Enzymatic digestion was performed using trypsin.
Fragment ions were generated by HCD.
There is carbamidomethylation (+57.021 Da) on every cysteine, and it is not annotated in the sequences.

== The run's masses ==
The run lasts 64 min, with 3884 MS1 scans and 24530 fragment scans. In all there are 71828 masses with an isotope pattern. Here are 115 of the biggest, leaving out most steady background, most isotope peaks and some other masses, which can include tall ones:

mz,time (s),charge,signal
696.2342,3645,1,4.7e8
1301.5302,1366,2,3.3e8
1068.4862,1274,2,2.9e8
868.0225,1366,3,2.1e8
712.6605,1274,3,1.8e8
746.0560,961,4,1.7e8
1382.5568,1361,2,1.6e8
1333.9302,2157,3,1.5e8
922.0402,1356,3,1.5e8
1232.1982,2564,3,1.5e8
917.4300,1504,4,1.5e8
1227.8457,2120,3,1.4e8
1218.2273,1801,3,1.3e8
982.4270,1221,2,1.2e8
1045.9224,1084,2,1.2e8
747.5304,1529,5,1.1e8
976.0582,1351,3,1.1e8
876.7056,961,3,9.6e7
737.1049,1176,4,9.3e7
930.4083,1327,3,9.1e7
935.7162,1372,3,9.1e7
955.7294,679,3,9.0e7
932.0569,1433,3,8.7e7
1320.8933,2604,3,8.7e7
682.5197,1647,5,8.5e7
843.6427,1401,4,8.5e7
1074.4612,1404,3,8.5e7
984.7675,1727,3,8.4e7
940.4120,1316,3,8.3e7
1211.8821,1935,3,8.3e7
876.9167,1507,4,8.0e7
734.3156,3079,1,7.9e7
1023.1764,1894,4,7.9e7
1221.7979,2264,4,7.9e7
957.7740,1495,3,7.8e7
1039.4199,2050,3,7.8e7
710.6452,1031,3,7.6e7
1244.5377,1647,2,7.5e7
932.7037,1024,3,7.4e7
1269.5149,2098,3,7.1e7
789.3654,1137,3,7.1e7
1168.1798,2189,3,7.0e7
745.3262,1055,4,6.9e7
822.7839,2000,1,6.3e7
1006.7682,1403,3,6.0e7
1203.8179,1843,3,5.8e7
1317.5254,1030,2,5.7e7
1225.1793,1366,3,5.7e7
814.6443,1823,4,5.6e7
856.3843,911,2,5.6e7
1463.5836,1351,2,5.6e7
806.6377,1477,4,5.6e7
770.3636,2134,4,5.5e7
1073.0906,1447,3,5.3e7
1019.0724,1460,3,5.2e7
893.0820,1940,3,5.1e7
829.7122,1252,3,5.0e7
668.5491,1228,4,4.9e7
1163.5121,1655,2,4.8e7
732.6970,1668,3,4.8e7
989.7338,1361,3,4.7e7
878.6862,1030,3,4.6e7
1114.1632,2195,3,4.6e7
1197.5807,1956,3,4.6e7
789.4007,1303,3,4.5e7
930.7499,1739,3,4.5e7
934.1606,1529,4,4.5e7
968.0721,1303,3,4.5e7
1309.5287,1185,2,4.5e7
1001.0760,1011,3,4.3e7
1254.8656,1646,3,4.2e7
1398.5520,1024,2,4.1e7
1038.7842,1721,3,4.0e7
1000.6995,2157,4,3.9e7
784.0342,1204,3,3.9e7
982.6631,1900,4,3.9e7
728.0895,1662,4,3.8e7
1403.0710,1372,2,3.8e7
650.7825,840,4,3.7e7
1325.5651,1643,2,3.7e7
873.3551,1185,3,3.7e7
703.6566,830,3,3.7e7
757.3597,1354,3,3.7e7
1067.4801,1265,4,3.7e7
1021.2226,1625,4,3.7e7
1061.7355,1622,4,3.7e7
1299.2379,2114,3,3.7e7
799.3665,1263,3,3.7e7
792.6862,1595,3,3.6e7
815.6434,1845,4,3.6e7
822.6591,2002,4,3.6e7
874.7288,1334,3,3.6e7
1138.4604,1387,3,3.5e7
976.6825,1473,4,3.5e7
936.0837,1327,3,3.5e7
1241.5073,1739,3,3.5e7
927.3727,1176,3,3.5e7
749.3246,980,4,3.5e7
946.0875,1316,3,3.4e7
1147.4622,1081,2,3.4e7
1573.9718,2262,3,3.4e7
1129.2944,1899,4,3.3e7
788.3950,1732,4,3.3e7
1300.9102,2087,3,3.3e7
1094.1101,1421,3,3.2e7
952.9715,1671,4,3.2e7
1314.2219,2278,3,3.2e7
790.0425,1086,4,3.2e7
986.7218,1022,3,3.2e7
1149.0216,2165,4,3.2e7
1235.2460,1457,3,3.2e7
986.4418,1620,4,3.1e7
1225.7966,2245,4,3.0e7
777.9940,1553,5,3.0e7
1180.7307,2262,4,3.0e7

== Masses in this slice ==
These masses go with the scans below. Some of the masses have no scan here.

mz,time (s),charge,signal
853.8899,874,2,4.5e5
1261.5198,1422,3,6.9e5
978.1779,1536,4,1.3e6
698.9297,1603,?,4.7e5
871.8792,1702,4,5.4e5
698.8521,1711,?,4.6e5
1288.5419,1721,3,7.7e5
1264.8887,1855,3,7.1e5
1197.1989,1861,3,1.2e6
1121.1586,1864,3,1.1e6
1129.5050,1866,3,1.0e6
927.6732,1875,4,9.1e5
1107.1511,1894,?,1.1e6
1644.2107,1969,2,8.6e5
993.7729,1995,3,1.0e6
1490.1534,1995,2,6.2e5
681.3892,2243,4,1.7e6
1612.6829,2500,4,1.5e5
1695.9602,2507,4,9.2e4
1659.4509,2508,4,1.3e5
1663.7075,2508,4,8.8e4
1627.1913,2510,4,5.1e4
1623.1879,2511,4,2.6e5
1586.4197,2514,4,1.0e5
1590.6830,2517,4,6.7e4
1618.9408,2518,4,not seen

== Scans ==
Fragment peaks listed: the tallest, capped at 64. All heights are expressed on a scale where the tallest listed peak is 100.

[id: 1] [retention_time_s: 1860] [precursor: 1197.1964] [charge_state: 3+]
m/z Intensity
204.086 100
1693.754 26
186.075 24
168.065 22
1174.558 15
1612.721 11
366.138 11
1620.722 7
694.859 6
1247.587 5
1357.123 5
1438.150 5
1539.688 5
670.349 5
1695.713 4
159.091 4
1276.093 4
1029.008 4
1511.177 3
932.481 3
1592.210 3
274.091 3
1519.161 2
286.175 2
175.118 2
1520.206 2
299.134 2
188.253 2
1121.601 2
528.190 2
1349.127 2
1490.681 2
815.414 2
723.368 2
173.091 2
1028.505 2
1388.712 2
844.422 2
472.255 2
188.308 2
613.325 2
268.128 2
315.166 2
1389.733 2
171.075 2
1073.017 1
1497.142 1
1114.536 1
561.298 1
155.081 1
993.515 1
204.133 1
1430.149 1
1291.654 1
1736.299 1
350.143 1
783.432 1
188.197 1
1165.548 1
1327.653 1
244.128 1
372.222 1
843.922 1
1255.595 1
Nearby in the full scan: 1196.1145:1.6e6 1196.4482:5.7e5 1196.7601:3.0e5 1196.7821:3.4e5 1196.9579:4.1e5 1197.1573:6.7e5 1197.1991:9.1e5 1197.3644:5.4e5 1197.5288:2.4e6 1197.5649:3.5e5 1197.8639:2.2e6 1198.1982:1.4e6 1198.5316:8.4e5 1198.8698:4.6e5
What each peak is:
175.118 y(1)
173.091 b(2)
286.175 b(3)
472.255 b(4)
155.081 b(2)-H2O
168.065 oxonium HexNAc-2H2O
186.075 oxonium HexNAc-H2O
204.086 oxonium HexNAc
366.138 oxonium HexHexNAc
528.190 oxonium Hex2HexNAc
1073.017 Y0(2+)
1174.558 Y1(2+)
1247.587 Y1+Fuc(2+)
1276.093 Y2(2+)
1349.127 Y2+Fuc(2+)
1357.123 Y3(2+)
1438.150 Y4(2+)
1519.161 Y5(2+)
159.091 immonium W
Candidate sequences:
1. TALWVATDHNMDNTSTVLR, glycosylated (about 1445 Da of glycan, composition uncertain) | 90%

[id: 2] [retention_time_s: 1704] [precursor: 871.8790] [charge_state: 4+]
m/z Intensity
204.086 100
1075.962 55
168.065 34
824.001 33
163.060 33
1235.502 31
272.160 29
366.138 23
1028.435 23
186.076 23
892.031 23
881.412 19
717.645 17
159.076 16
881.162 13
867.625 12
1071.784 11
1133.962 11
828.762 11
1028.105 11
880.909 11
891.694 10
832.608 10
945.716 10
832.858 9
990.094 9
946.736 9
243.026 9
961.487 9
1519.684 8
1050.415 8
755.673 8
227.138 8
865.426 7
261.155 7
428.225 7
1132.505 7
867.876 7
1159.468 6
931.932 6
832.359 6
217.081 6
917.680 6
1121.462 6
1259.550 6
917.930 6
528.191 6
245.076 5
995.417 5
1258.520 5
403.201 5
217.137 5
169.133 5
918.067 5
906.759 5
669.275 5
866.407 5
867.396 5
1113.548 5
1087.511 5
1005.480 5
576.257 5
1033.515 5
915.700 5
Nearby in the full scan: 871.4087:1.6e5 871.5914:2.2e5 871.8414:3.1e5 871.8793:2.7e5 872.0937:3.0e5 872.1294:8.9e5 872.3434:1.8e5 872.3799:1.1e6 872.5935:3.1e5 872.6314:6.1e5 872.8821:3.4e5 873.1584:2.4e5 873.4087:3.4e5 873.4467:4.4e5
What each peak is:
261.155 y(3)
576.257 y(6)
1050.415 y(10)
1121.462 y(11)
1258.520 y(12)
1075.962 y(21)(2+)
717.645 y(21)(3+)
1132.505 y(22)(2+)
1028.105 y(30)(3+)
1071.784 y(31)(3+)
832.359 y(32)(4+)
159.076 b(2)
272.160 b(3)
403.201 b(4)
867.625 precursor-NH3(4+)
832.608 y(32)(4+) iso1
832.858 y(32)(4+) iso2
867.876 precursor-NH3(4+) iso1
1028.435 y(30)(3+) iso1
Candidate sequences:
1. SALMDESEDSGVIPGSHSENALHASEEEEGEGGK | 90%

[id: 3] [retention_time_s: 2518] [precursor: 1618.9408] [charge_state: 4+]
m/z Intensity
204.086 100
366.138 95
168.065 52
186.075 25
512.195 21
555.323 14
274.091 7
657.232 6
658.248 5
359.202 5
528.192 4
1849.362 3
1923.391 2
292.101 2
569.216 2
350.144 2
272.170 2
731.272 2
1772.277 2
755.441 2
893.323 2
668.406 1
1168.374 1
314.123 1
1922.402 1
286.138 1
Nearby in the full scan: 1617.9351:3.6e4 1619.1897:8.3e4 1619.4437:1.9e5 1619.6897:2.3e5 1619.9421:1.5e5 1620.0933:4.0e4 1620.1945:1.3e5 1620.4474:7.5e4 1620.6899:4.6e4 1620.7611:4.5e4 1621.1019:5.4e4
What each peak is: nothing assigned
Candidate sequences: no reliable match

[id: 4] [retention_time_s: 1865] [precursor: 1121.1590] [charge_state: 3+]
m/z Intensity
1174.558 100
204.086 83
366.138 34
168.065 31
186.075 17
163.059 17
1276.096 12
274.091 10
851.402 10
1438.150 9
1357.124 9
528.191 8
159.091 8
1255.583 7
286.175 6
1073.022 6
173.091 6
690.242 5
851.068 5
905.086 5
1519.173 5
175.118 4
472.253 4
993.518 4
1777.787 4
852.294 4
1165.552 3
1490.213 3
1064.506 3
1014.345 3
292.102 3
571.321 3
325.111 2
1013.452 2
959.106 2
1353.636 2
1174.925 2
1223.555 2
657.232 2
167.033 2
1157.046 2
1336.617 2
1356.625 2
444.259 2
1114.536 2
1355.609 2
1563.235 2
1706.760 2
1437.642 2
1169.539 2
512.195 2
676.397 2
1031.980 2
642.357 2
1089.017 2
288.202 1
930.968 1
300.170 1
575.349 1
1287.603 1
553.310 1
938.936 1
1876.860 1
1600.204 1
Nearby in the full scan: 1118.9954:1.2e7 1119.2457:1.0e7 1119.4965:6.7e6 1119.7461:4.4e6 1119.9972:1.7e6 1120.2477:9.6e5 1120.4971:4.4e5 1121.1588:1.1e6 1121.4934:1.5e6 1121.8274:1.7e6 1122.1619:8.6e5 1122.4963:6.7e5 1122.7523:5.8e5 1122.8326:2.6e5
What each peak is:
175.118 y(1)
288.202 y(2)
575.349 y(5)
676.397 y(6)
1287.603 y(11)
173.091 b(2)
286.175 b(3)
472.253 b(4)
571.321 b(5)
642.357 b(6)
1355.609 b(12)
553.310 b(5)-H2O
1223.555 b(11)-NH3
444.259 a(4)
168.065 oxonium HexNAc-2H2O
186.075 oxonium HexNAc-H2O
204.086 oxonium HexNAc
366.138 oxonium HexHexNAc
528.191 oxonium Hex2HexNAc
851.068 Y2(3+)
905.086 Y3(3+)
959.106 Y4(3+)
1073.022 Y0(2+)
1174.558 Y1(2+)
1276.096 Y2(2+)
1357.124 Y3(2+)
1438.150 Y4(2+)
1519.173 Y5(2+)
300.170 internal LW
159.091 immonium W
851.402 Y2(3+) iso1
Candidate sequences:
1. TALWVATDHNMDNTSTVLR plus an N-glycan near 1216 Da; its composition is open | 90%

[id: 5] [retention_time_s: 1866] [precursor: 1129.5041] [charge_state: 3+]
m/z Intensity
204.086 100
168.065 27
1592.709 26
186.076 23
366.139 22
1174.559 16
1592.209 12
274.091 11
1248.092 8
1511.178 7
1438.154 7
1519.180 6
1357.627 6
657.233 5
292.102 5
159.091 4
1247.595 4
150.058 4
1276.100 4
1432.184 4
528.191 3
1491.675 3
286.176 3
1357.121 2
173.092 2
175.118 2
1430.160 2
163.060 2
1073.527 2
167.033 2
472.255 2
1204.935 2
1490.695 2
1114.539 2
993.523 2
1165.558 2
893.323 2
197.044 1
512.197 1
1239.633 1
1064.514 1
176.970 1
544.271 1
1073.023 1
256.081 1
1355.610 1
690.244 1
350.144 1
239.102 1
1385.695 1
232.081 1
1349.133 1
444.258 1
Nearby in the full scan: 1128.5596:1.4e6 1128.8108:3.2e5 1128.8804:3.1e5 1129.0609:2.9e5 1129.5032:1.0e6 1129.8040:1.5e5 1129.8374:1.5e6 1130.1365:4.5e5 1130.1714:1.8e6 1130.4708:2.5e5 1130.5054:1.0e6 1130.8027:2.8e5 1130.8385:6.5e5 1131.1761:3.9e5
What each peak is:
175.118 y(1)
173.092 b(2)
286.176 b(3)
472.255 b(4)
1355.610 b(12)
444.258 a(4)
168.065 oxonium HexNAc-2H2O
186.076 oxonium HexNAc-H2O
204.086 oxonium HexNAc
366.139 oxonium HexHexNAc
512.197 oxonium HexHexNAcFuc
528.191 oxonium Hex2HexNAc
1073.023 Y0(2+)
1174.559 Y1(2+)
1247.595 Y1+Fuc(2+)
1276.100 Y2(2+)
1349.133 Y2+Fuc(2+)
1357.121 Y3(2+)
1438.154 Y4(2+)
1519.180 Y5(2+)
159.091 immonium W
1073.527 Y0(2+) iso1
1248.092 Y1+Fuc(2+) iso1
1357.627 Y3(2+) iso1
Candidate sequences:
1. TALWVATDHNMDNTSTVLR with an N-glycan of about 1241 Da, composition not settled | 90%

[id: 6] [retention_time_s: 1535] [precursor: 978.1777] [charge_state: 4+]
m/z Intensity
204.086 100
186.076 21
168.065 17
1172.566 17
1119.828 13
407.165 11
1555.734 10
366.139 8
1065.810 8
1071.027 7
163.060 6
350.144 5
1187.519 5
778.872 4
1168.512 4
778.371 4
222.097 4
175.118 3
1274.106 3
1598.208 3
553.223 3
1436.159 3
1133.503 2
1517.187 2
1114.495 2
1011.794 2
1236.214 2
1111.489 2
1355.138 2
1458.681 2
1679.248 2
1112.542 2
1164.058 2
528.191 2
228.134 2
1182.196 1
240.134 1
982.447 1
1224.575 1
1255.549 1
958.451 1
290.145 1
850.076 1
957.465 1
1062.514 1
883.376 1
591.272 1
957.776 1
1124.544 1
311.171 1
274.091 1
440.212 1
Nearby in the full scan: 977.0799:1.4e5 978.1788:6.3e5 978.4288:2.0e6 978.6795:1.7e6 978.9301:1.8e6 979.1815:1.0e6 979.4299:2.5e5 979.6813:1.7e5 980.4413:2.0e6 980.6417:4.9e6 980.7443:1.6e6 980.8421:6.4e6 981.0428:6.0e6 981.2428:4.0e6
What each peak is:
175.118 y(1)
290.145 y(2)
591.272 y(5)
883.376 y(7)
982.447 y(8)
1111.489 y(9)
1224.575 y(10)
1458.681 y(12)
1555.734 y(13)
778.371 y(13)(2+)
957.465 y(16)(2+)
228.134 b(2)
311.171 b(3)-H2O
440.212 b(4)-H2O
168.065 oxonium HexNAc-2H2O
186.076 oxonium HexNAc-H2O
204.086 oxonium HexNAc
366.139 oxonium HexHexNAc
528.191 oxonium Hex2HexNAc
957.776 Y4(3+)
1011.794 Y5(3+)
1071.027 Y0(2+)
1172.566 Y1(2+)
1274.106 Y2(2+)
1355.138 Y3(2+)
1436.159 Y4(2+)
1517.187 Y5(2+)
778.872 y(13)(2+) iso1
Candidate sequences:
1. NLTEKPPHIEVYETAEDR carrying about 1769 Da of N-glycan of unsettled composition | 90%

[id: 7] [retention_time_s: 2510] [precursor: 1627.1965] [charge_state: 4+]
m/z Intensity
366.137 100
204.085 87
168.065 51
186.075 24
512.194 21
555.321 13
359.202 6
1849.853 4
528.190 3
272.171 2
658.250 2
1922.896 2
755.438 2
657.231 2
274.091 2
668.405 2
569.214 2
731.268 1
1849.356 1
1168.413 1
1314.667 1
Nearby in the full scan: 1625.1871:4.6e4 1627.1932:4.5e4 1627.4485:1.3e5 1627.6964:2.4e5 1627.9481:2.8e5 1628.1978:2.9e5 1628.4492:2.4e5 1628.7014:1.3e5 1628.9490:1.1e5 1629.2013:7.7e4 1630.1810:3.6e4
What each peak is: nothing assigned
Candidate sequences: none found

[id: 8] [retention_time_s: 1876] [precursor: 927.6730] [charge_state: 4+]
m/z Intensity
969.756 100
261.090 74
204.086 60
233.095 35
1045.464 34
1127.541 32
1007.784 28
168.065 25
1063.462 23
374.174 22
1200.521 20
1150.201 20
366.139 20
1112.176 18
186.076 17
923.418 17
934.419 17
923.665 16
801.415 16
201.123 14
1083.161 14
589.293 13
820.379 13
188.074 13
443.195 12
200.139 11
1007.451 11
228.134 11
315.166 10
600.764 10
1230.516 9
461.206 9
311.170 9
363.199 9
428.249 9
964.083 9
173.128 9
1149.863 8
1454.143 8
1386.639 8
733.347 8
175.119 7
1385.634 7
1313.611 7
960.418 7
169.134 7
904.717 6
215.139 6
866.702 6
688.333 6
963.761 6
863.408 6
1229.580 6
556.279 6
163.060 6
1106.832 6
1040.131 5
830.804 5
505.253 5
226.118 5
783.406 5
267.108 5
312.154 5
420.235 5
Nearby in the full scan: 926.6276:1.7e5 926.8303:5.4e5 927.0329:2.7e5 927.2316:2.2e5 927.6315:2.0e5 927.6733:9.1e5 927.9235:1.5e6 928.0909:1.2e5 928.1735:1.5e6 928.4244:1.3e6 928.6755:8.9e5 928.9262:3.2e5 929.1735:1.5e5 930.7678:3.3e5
What each peak is:
175.119 y(1)
363.199 y(3)
589.293 y(5)
733.347 y(7)
820.379 y(8)
934.419 y(9)
1063.462 y(10)
1200.521 y(11)
600.764 y(11)(2+)
1313.611 y(12)
960.418 y(18)(2+)
1230.516 y(23)(2+)
1454.143 y(27)(2+)
969.756 y(27)(3+)
1007.451 y(28)(3+)
1045.464 y(29)(3+)
1083.161 y(30)(3+)
1112.176 y(31)(3+)
1149.863 y(32)(3+)
261.090 b(2)
374.174 b(3)
461.206 b(4)
688.333 b(6)
801.415 b(7)
443.195 b(4)-H2O
556.279 b(5)-H2O
783.406 b(7)-H2O
233.095 a(2)
923.418 precursor-NH3(4+)
173.128 internal LS-CO
200.139 internal LN-CO
201.123 internal LS
226.118 internal PQ
228.134 internal LN
267.108 internal HE
311.170 internal PVN
315.166 internal SLN
428.249 internal LSLN
505.253 internal PVNHG
923.665 precursor-NH3(4+) iso1
1007.784 y(28)(3+) iso1
1150.201 y(32)(3+) iso1
Candidate sequences:
1. MELSLNIPVNHGPQEESCGSSQLHENSGSPETSR | 99%

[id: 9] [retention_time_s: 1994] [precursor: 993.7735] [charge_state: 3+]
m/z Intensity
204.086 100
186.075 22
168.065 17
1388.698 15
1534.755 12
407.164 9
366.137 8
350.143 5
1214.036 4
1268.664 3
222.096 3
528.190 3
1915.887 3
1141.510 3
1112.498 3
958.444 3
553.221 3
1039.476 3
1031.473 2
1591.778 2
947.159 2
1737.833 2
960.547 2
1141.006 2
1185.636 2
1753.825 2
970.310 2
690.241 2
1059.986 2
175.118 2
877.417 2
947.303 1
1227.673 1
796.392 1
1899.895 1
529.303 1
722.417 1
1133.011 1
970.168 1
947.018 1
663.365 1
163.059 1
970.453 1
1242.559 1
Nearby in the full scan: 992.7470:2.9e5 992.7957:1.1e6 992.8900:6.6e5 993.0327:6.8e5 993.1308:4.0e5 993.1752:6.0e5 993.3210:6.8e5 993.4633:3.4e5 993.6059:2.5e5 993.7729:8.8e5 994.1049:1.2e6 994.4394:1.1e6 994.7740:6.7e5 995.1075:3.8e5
What each peak is:
175.118 y(1)
722.417 y(6)
168.065 oxonium HexNAc-2H2O
186.075 oxonium HexNAc-H2O
204.086 oxonium HexNAc
366.137 oxonium HexHexNAc
528.190 oxonium Hex2HexNAc
796.392 Y2(2+)
877.417 Y3(2+)
958.444 Y4(2+)
1039.476 Y5(2+)
1185.636 Y0
1388.698 Y1
1534.755 Y1+Fuc
1591.778 Y2
1737.833 Y2+Fuc
1753.825 Y3
1915.887 Y4
Candidate sequences:
1. SYNVTSVLFR, glycosylated (about 1794 Da of glycan, composition uncertain) | 90%

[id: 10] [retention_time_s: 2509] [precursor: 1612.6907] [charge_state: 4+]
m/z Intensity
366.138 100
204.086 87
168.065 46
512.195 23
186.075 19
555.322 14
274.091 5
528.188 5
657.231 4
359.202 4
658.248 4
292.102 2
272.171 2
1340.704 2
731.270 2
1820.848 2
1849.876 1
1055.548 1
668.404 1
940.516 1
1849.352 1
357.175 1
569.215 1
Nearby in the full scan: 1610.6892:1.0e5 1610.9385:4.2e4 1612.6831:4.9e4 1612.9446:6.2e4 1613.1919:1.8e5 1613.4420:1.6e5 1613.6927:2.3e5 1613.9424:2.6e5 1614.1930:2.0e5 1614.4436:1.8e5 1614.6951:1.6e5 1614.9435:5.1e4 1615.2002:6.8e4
What each peak is: nothing assigned
Candidate sequences: no peptide assigned

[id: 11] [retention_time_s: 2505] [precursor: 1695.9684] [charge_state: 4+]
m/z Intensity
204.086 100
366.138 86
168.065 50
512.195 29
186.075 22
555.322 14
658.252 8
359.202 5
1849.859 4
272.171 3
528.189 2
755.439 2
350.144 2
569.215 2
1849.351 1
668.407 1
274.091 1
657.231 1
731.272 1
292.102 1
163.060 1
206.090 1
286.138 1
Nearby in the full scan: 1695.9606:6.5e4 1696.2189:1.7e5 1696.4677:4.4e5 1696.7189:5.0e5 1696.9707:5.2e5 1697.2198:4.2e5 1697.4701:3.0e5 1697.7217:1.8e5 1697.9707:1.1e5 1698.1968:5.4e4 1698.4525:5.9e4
What each peak is: nothing assigned
Candidate sequences: unidentified

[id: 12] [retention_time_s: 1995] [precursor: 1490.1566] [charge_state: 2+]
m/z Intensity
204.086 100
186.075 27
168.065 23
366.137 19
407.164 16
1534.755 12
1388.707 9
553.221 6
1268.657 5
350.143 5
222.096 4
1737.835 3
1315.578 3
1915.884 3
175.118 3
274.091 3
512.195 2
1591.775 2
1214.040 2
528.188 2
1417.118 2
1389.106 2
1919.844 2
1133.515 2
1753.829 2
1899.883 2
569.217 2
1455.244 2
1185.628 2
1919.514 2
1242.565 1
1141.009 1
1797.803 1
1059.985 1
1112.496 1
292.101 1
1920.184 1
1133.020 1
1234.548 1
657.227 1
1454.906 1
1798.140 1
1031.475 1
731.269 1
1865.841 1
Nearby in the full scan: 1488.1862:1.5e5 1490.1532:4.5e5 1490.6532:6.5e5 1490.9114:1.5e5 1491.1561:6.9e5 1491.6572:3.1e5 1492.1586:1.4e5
What each peak is: nothing assigned
Candidate sequences: none found

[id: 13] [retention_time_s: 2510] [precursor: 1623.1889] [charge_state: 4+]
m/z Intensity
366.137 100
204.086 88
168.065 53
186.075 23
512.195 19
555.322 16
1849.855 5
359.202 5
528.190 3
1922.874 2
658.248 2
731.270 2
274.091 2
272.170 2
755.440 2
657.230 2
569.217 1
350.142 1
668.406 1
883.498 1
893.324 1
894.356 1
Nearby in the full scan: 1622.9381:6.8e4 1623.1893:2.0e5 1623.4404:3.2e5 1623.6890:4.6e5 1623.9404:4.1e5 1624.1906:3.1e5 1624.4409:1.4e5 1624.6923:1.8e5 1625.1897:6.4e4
What each peak is: nothing assigned
Candidate sequences: unknown

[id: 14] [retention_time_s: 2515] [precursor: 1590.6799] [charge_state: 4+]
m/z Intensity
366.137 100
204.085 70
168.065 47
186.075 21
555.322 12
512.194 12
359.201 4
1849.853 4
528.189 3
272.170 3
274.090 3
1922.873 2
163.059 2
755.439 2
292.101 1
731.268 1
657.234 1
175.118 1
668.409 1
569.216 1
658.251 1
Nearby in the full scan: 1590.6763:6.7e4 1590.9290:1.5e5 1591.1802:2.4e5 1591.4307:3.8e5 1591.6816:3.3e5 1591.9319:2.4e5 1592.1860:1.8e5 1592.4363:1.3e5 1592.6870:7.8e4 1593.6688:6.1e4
What each peak is: nothing assigned
Candidate sequences: unknown

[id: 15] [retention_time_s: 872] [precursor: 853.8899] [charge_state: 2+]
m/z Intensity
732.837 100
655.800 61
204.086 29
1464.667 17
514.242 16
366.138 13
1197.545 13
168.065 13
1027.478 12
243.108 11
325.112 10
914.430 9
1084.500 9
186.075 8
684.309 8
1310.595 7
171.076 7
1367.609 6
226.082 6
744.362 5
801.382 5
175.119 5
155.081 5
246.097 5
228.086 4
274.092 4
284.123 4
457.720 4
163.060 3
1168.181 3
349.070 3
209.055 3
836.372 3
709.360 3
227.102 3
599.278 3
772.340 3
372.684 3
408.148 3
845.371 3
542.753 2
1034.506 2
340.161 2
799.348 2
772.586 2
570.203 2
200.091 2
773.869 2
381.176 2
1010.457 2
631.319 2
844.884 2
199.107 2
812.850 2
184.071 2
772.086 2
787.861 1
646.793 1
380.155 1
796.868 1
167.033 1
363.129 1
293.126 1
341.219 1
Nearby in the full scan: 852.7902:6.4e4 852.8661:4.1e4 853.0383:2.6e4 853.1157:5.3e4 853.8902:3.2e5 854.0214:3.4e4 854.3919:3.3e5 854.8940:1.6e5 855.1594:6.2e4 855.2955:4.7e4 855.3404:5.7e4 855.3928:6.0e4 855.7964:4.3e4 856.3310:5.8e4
What each peak is:
175.119 y(1)
631.319 y(7)
744.362 y(8)
801.382 y(9)
914.430 y(10)
457.720 y(10)(2+)
1027.478 y(11)
514.242 y(11)(2+)
1084.500 y(12)
542.753 y(12)(2+)
1197.545 y(13)
599.278 y(13)(2+)
1310.595 y(14)
655.800 y(14)(2+)
1367.609 y(15)
684.309 y(15)(2+)
1464.667 y(16)
732.837 y(16)(2+)
796.868 y(17)(2+)
243.108 b(2)
340.161 b(3)
1010.457 y(11)-NH3
646.793 y(14)-H2O(2+)
787.861 y(17)-H2O(2+)
226.082 b(2)-NH3
380.155 b(4)-NH3
844.884 precursor-H2O(2+)
845.371 precursor-NH3(2+)
155.081 internal PG
171.076 internal GP[Oxidation]
199.107 internal P[Oxidation]P[Oxidation]-CO
227.102 internal P[Oxidation]P[Oxidation]
284.123 internal GP[Oxidation]P[Oxidation]
381.176 internal PGP[Oxidation]P[Oxidation]
Candidate sequences:
1. NQPGP[Oxidation]P[Oxidation]GP[Oxidation]P[Oxidation]GP[Oxidation]P[Oxidation]GSAGAR | 75%

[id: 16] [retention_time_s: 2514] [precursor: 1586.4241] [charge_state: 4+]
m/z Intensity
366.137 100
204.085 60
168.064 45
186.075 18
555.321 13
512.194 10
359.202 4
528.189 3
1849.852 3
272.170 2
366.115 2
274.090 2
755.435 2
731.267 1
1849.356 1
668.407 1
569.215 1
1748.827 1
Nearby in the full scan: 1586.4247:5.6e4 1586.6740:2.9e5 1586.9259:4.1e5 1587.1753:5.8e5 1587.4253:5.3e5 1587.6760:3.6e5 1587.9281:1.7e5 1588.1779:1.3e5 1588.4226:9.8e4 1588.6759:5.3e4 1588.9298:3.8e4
What each peak is: nothing assigned
Candidate sequences: unknown

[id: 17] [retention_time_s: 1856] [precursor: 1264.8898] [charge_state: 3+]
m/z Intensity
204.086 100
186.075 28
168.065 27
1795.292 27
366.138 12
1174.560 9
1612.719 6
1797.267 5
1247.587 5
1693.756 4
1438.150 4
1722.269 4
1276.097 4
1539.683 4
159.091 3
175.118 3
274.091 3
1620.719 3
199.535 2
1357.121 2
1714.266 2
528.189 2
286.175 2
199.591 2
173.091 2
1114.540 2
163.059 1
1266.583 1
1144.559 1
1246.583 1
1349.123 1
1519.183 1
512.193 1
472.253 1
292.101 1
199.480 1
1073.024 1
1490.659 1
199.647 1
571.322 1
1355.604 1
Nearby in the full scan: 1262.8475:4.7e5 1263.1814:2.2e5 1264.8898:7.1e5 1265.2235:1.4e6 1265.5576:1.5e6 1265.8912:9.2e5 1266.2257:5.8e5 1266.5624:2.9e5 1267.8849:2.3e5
What each peak is:
175.118 y(1)
173.091 b(2)
286.175 b(3)
472.253 b(4)
571.322 b(5)
1355.604 b(12)
168.065 oxonium HexNAc-2H2O
186.075 oxonium HexNAc-H2O
204.086 oxonium HexNAc
366.138 oxonium HexHexNAc
512.193 oxonium HexHexNAcFuc
528.189 oxonium Hex2HexNAc
1073.024 Y0(2+)
1174.560 Y1(2+)
1247.587 Y1+Fuc(2+)
1276.097 Y2(2+)
1349.123 Y2+Fuc(2+)
1357.121 Y3(2+)
1438.150 Y4(2+)
1519.183 Y5(2+)
159.091 immonium W
Candidate sequences:
1. TALWVATDHNMDNTSTVLR plus an N-glycan near 1648 Da; its composition is open | 90%

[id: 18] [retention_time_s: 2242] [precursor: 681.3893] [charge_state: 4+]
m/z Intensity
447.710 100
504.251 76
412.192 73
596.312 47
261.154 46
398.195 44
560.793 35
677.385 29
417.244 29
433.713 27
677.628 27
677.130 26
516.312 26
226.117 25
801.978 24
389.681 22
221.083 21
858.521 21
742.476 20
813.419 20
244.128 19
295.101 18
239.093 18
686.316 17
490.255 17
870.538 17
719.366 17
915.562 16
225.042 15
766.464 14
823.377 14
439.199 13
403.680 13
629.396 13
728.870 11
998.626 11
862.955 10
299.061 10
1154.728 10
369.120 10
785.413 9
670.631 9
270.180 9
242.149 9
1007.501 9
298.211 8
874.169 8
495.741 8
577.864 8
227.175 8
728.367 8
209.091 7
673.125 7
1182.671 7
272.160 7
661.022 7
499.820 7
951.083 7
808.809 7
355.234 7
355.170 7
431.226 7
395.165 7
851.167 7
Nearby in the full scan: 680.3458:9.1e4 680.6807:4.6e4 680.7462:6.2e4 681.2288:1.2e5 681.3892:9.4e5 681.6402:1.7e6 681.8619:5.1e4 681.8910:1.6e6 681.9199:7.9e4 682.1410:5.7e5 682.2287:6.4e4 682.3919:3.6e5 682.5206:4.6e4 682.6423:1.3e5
What each peak is:
261.154 y(2)
417.244 y(4)
516.312 y(5)
629.396 y(6)
742.476 y(7)
870.538 y(8)
998.626 y(9)
499.820 y(9)(2+)
1154.728 y(11)
577.864 y(11)(2+)
766.464 y(14)(2+)
801.978 y(15)(2+)
858.521 y(16)(2+)
686.316 b(6)
823.377 b(7)
412.192 b(7)(2+)
447.710 b(8)(2+)
1007.501 b(9)
504.251 b(9)(2+)
560.793 b(10)(2+)
596.312 b(11)(2+)
728.367 b(13)(2+)
813.419 b(15)(2+)
862.955 b(16)(2+)
661.022 b(18)(3+)
244.128 y(2)-NH3
403.680 b(7)-NH3(2+)
439.199 b(8)-NH3(2+)
495.741 b(9)-NH3(2+)
719.366 b(13)-H2O(2+)
677.130 precursor-NH3(4+)
227.175 internal LL
242.149 internal QL
270.180 internal LGV
272.160 internal TLG
298.211 internal ALL
355.234 internal QLI
677.385 precursor-NH3(4+) iso1
728.870 b(13)(2+) iso1
Candidate sequences:
1. NGQTREHALLAYTLGVKQLIVGVNK | 99%

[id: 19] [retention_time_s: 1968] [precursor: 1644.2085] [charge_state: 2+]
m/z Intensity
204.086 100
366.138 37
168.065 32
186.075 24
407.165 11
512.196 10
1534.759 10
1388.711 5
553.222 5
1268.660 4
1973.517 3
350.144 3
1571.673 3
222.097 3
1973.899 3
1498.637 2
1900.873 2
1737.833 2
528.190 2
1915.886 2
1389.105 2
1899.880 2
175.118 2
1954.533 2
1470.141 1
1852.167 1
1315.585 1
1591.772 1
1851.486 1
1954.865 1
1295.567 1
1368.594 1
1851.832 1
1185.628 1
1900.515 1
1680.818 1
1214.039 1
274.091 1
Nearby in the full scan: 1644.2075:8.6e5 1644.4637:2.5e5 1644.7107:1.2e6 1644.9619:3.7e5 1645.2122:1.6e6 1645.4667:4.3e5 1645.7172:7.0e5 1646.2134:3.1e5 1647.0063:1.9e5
What each peak is: nothing assigned
Candidate sequences: unidentified

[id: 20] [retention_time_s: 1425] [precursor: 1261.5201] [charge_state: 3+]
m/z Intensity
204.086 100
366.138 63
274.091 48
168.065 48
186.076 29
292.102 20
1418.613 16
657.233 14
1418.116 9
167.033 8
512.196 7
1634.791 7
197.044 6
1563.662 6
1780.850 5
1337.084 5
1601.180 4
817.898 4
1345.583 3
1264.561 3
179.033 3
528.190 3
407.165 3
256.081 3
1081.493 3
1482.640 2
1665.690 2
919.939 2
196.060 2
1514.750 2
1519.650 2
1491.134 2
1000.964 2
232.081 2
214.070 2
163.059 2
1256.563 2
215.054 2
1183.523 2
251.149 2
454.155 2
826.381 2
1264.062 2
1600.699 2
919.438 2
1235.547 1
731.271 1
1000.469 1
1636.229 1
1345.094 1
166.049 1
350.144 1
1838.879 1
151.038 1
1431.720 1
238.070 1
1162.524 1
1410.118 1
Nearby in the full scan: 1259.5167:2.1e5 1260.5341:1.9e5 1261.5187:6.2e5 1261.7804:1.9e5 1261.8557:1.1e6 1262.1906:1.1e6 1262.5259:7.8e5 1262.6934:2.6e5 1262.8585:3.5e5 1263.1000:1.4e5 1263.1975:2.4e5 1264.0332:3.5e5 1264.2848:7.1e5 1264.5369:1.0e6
What each peak is:
826.381 y(6)
251.149 b(2)
168.065 oxonium HexNAc-2H2O
186.076 oxonium HexNAc-H2O
204.086 oxonium HexNAc
274.091 oxonium NeuAc-H2O
292.102 oxonium NeuAc
366.138 oxonium HexHexNAc
512.196 oxonium HexHexNAcFuc
528.190 oxonium Hex2HexNAc
657.233 oxonium HexHexNAcNeuAc
817.898 Y1(2+)
919.438 Y2(2+)
1000.469 Y3(2+)
1081.493 Y4(2+)
1162.524 Y5(2+)
1431.720 Y0
1634.791 Y1
1780.850 Y1+Fuc
919.939 Y2(2+) iso1
1000.964 Y3(2+) iso1
Candidate sequences:
1. IHQN[Glycan:HexNAc4Hex5Fuc1NeuAc2]ITYQVCR | 90%

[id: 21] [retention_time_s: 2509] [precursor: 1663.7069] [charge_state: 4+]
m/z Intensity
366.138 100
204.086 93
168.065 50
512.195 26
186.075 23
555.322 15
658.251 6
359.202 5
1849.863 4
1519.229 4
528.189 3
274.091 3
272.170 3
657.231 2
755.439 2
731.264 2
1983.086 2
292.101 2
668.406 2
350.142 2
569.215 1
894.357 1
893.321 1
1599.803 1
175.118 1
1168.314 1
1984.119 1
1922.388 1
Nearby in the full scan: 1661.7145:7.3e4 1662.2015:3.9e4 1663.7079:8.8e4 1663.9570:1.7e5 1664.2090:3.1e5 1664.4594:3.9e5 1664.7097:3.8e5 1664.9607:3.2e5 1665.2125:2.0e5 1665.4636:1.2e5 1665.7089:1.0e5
What each peak is: nothing assigned
Candidate sequences: no peptide assigned

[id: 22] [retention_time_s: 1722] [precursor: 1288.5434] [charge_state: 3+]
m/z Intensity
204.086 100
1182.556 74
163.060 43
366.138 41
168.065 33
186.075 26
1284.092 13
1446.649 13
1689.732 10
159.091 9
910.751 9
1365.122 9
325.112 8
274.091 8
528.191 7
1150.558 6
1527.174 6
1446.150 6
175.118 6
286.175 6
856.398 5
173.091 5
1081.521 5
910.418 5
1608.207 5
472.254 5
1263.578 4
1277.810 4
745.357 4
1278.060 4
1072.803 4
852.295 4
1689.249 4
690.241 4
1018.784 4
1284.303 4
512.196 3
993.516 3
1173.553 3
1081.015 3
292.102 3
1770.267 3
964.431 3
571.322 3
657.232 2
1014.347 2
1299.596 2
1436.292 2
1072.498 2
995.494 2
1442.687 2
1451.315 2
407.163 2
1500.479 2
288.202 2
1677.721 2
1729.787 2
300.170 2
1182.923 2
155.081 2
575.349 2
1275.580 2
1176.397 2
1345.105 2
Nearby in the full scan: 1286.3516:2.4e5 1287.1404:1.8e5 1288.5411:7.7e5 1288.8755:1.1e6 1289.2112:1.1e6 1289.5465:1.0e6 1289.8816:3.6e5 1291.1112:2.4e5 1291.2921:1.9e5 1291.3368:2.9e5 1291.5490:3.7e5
What each peak is:
175.118 y(1)
288.202 y(2)
575.349 y(5)
173.091 b(2)
286.175 b(3)
472.254 b(4)
571.322 b(5)
995.494 b(9)
155.081 b(2)-H2O
168.065 oxonium HexNAc-2H2O
186.075 oxonium HexNAc-H2O
204.086 oxonium HexNAc
366.138 oxonium HexHexNAc
528.191 oxonium Hex2HexNAc
856.398 Y2(3+)
910.418 Y3(3+)
964.431 Y4(3+)
1081.015 Y0(2+)
1182.556 Y1(2+)
1284.092 Y2(2+)
1365.122 Y3(2+)
1446.150 Y4(2+)
1527.174 Y5(2+)
300.170 internal LW
159.091 immonium W
910.751 Y3(3+) iso1
1081.521 Y0(2+) iso1
1446.649 Y4(2+) iso1
Candidate sequences:
1. TALWVATDHNM[Oxidation]DNTSTVLR carrying about 1703 Da of N-glycan of unsettled composition | 90%

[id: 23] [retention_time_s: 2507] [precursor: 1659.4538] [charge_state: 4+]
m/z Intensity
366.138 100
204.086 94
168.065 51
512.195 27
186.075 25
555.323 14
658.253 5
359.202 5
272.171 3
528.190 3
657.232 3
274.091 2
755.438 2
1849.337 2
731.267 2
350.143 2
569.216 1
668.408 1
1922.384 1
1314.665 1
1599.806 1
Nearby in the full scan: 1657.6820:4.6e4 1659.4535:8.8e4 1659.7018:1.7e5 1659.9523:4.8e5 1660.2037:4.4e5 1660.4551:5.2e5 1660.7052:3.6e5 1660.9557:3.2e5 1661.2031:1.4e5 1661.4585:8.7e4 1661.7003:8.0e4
What each peak is: nothing assigned
Candidate sequences: unassigned

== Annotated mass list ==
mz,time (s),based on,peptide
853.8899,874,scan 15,NQPGP[Oxidation]P[Oxidation]GP[Oxidation]P[Oxidation]GP[Oxidation]P[Oxidation]GSAGAR (uncertain)
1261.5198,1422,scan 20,IHQN[Glycan:HexNAc4Hex5Fuc1NeuAc2]ITYQVCR
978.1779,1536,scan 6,"NLTEKPPHIEVYETAEDR with an N-glycan of about 1769 Da, composition not settled"
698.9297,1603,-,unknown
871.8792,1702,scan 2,SALMDESEDSGVIPGSHSENALHASEEEEGEGGK
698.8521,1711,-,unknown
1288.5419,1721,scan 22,"TALWVATDHNM[Oxidation]DNTSTVLR with an N-glycan of about 1703 Da, composition not settled"
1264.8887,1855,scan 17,"TALWVATDHNMDNTSTVLR with an N-glycan of about 1648 Da, composition not settled"
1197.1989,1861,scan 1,TALWVATDHNMDNTSTVLR carrying about 1445 Da of N-glycan of unsettled composition
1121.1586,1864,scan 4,"TALWVATDHNMDNTSTVLR, glycosylated (about 1216 Da of glycan, composition uncertain)"
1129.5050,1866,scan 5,TALWVATDHNMDNTSTVLR carrying about 1241 Da of N-glycan of unsettled composition
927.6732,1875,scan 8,MELSLNIPVNHGPQEESCGSSQLHENSGSPETSR
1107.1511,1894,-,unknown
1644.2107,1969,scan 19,unknown
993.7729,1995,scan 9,SYNVTSVLFR carrying about 1794 Da of N-glycan of unsettled composition
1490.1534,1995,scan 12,unknown
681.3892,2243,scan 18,NGQTREHALLAYTLGVKQLIVGVNK
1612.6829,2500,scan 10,unknown
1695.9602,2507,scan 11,unknown
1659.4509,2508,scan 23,unknown
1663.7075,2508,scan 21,unknown
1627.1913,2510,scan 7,unknown
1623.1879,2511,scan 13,unknown
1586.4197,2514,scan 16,unknown
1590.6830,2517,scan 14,unknown
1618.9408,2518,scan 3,unknown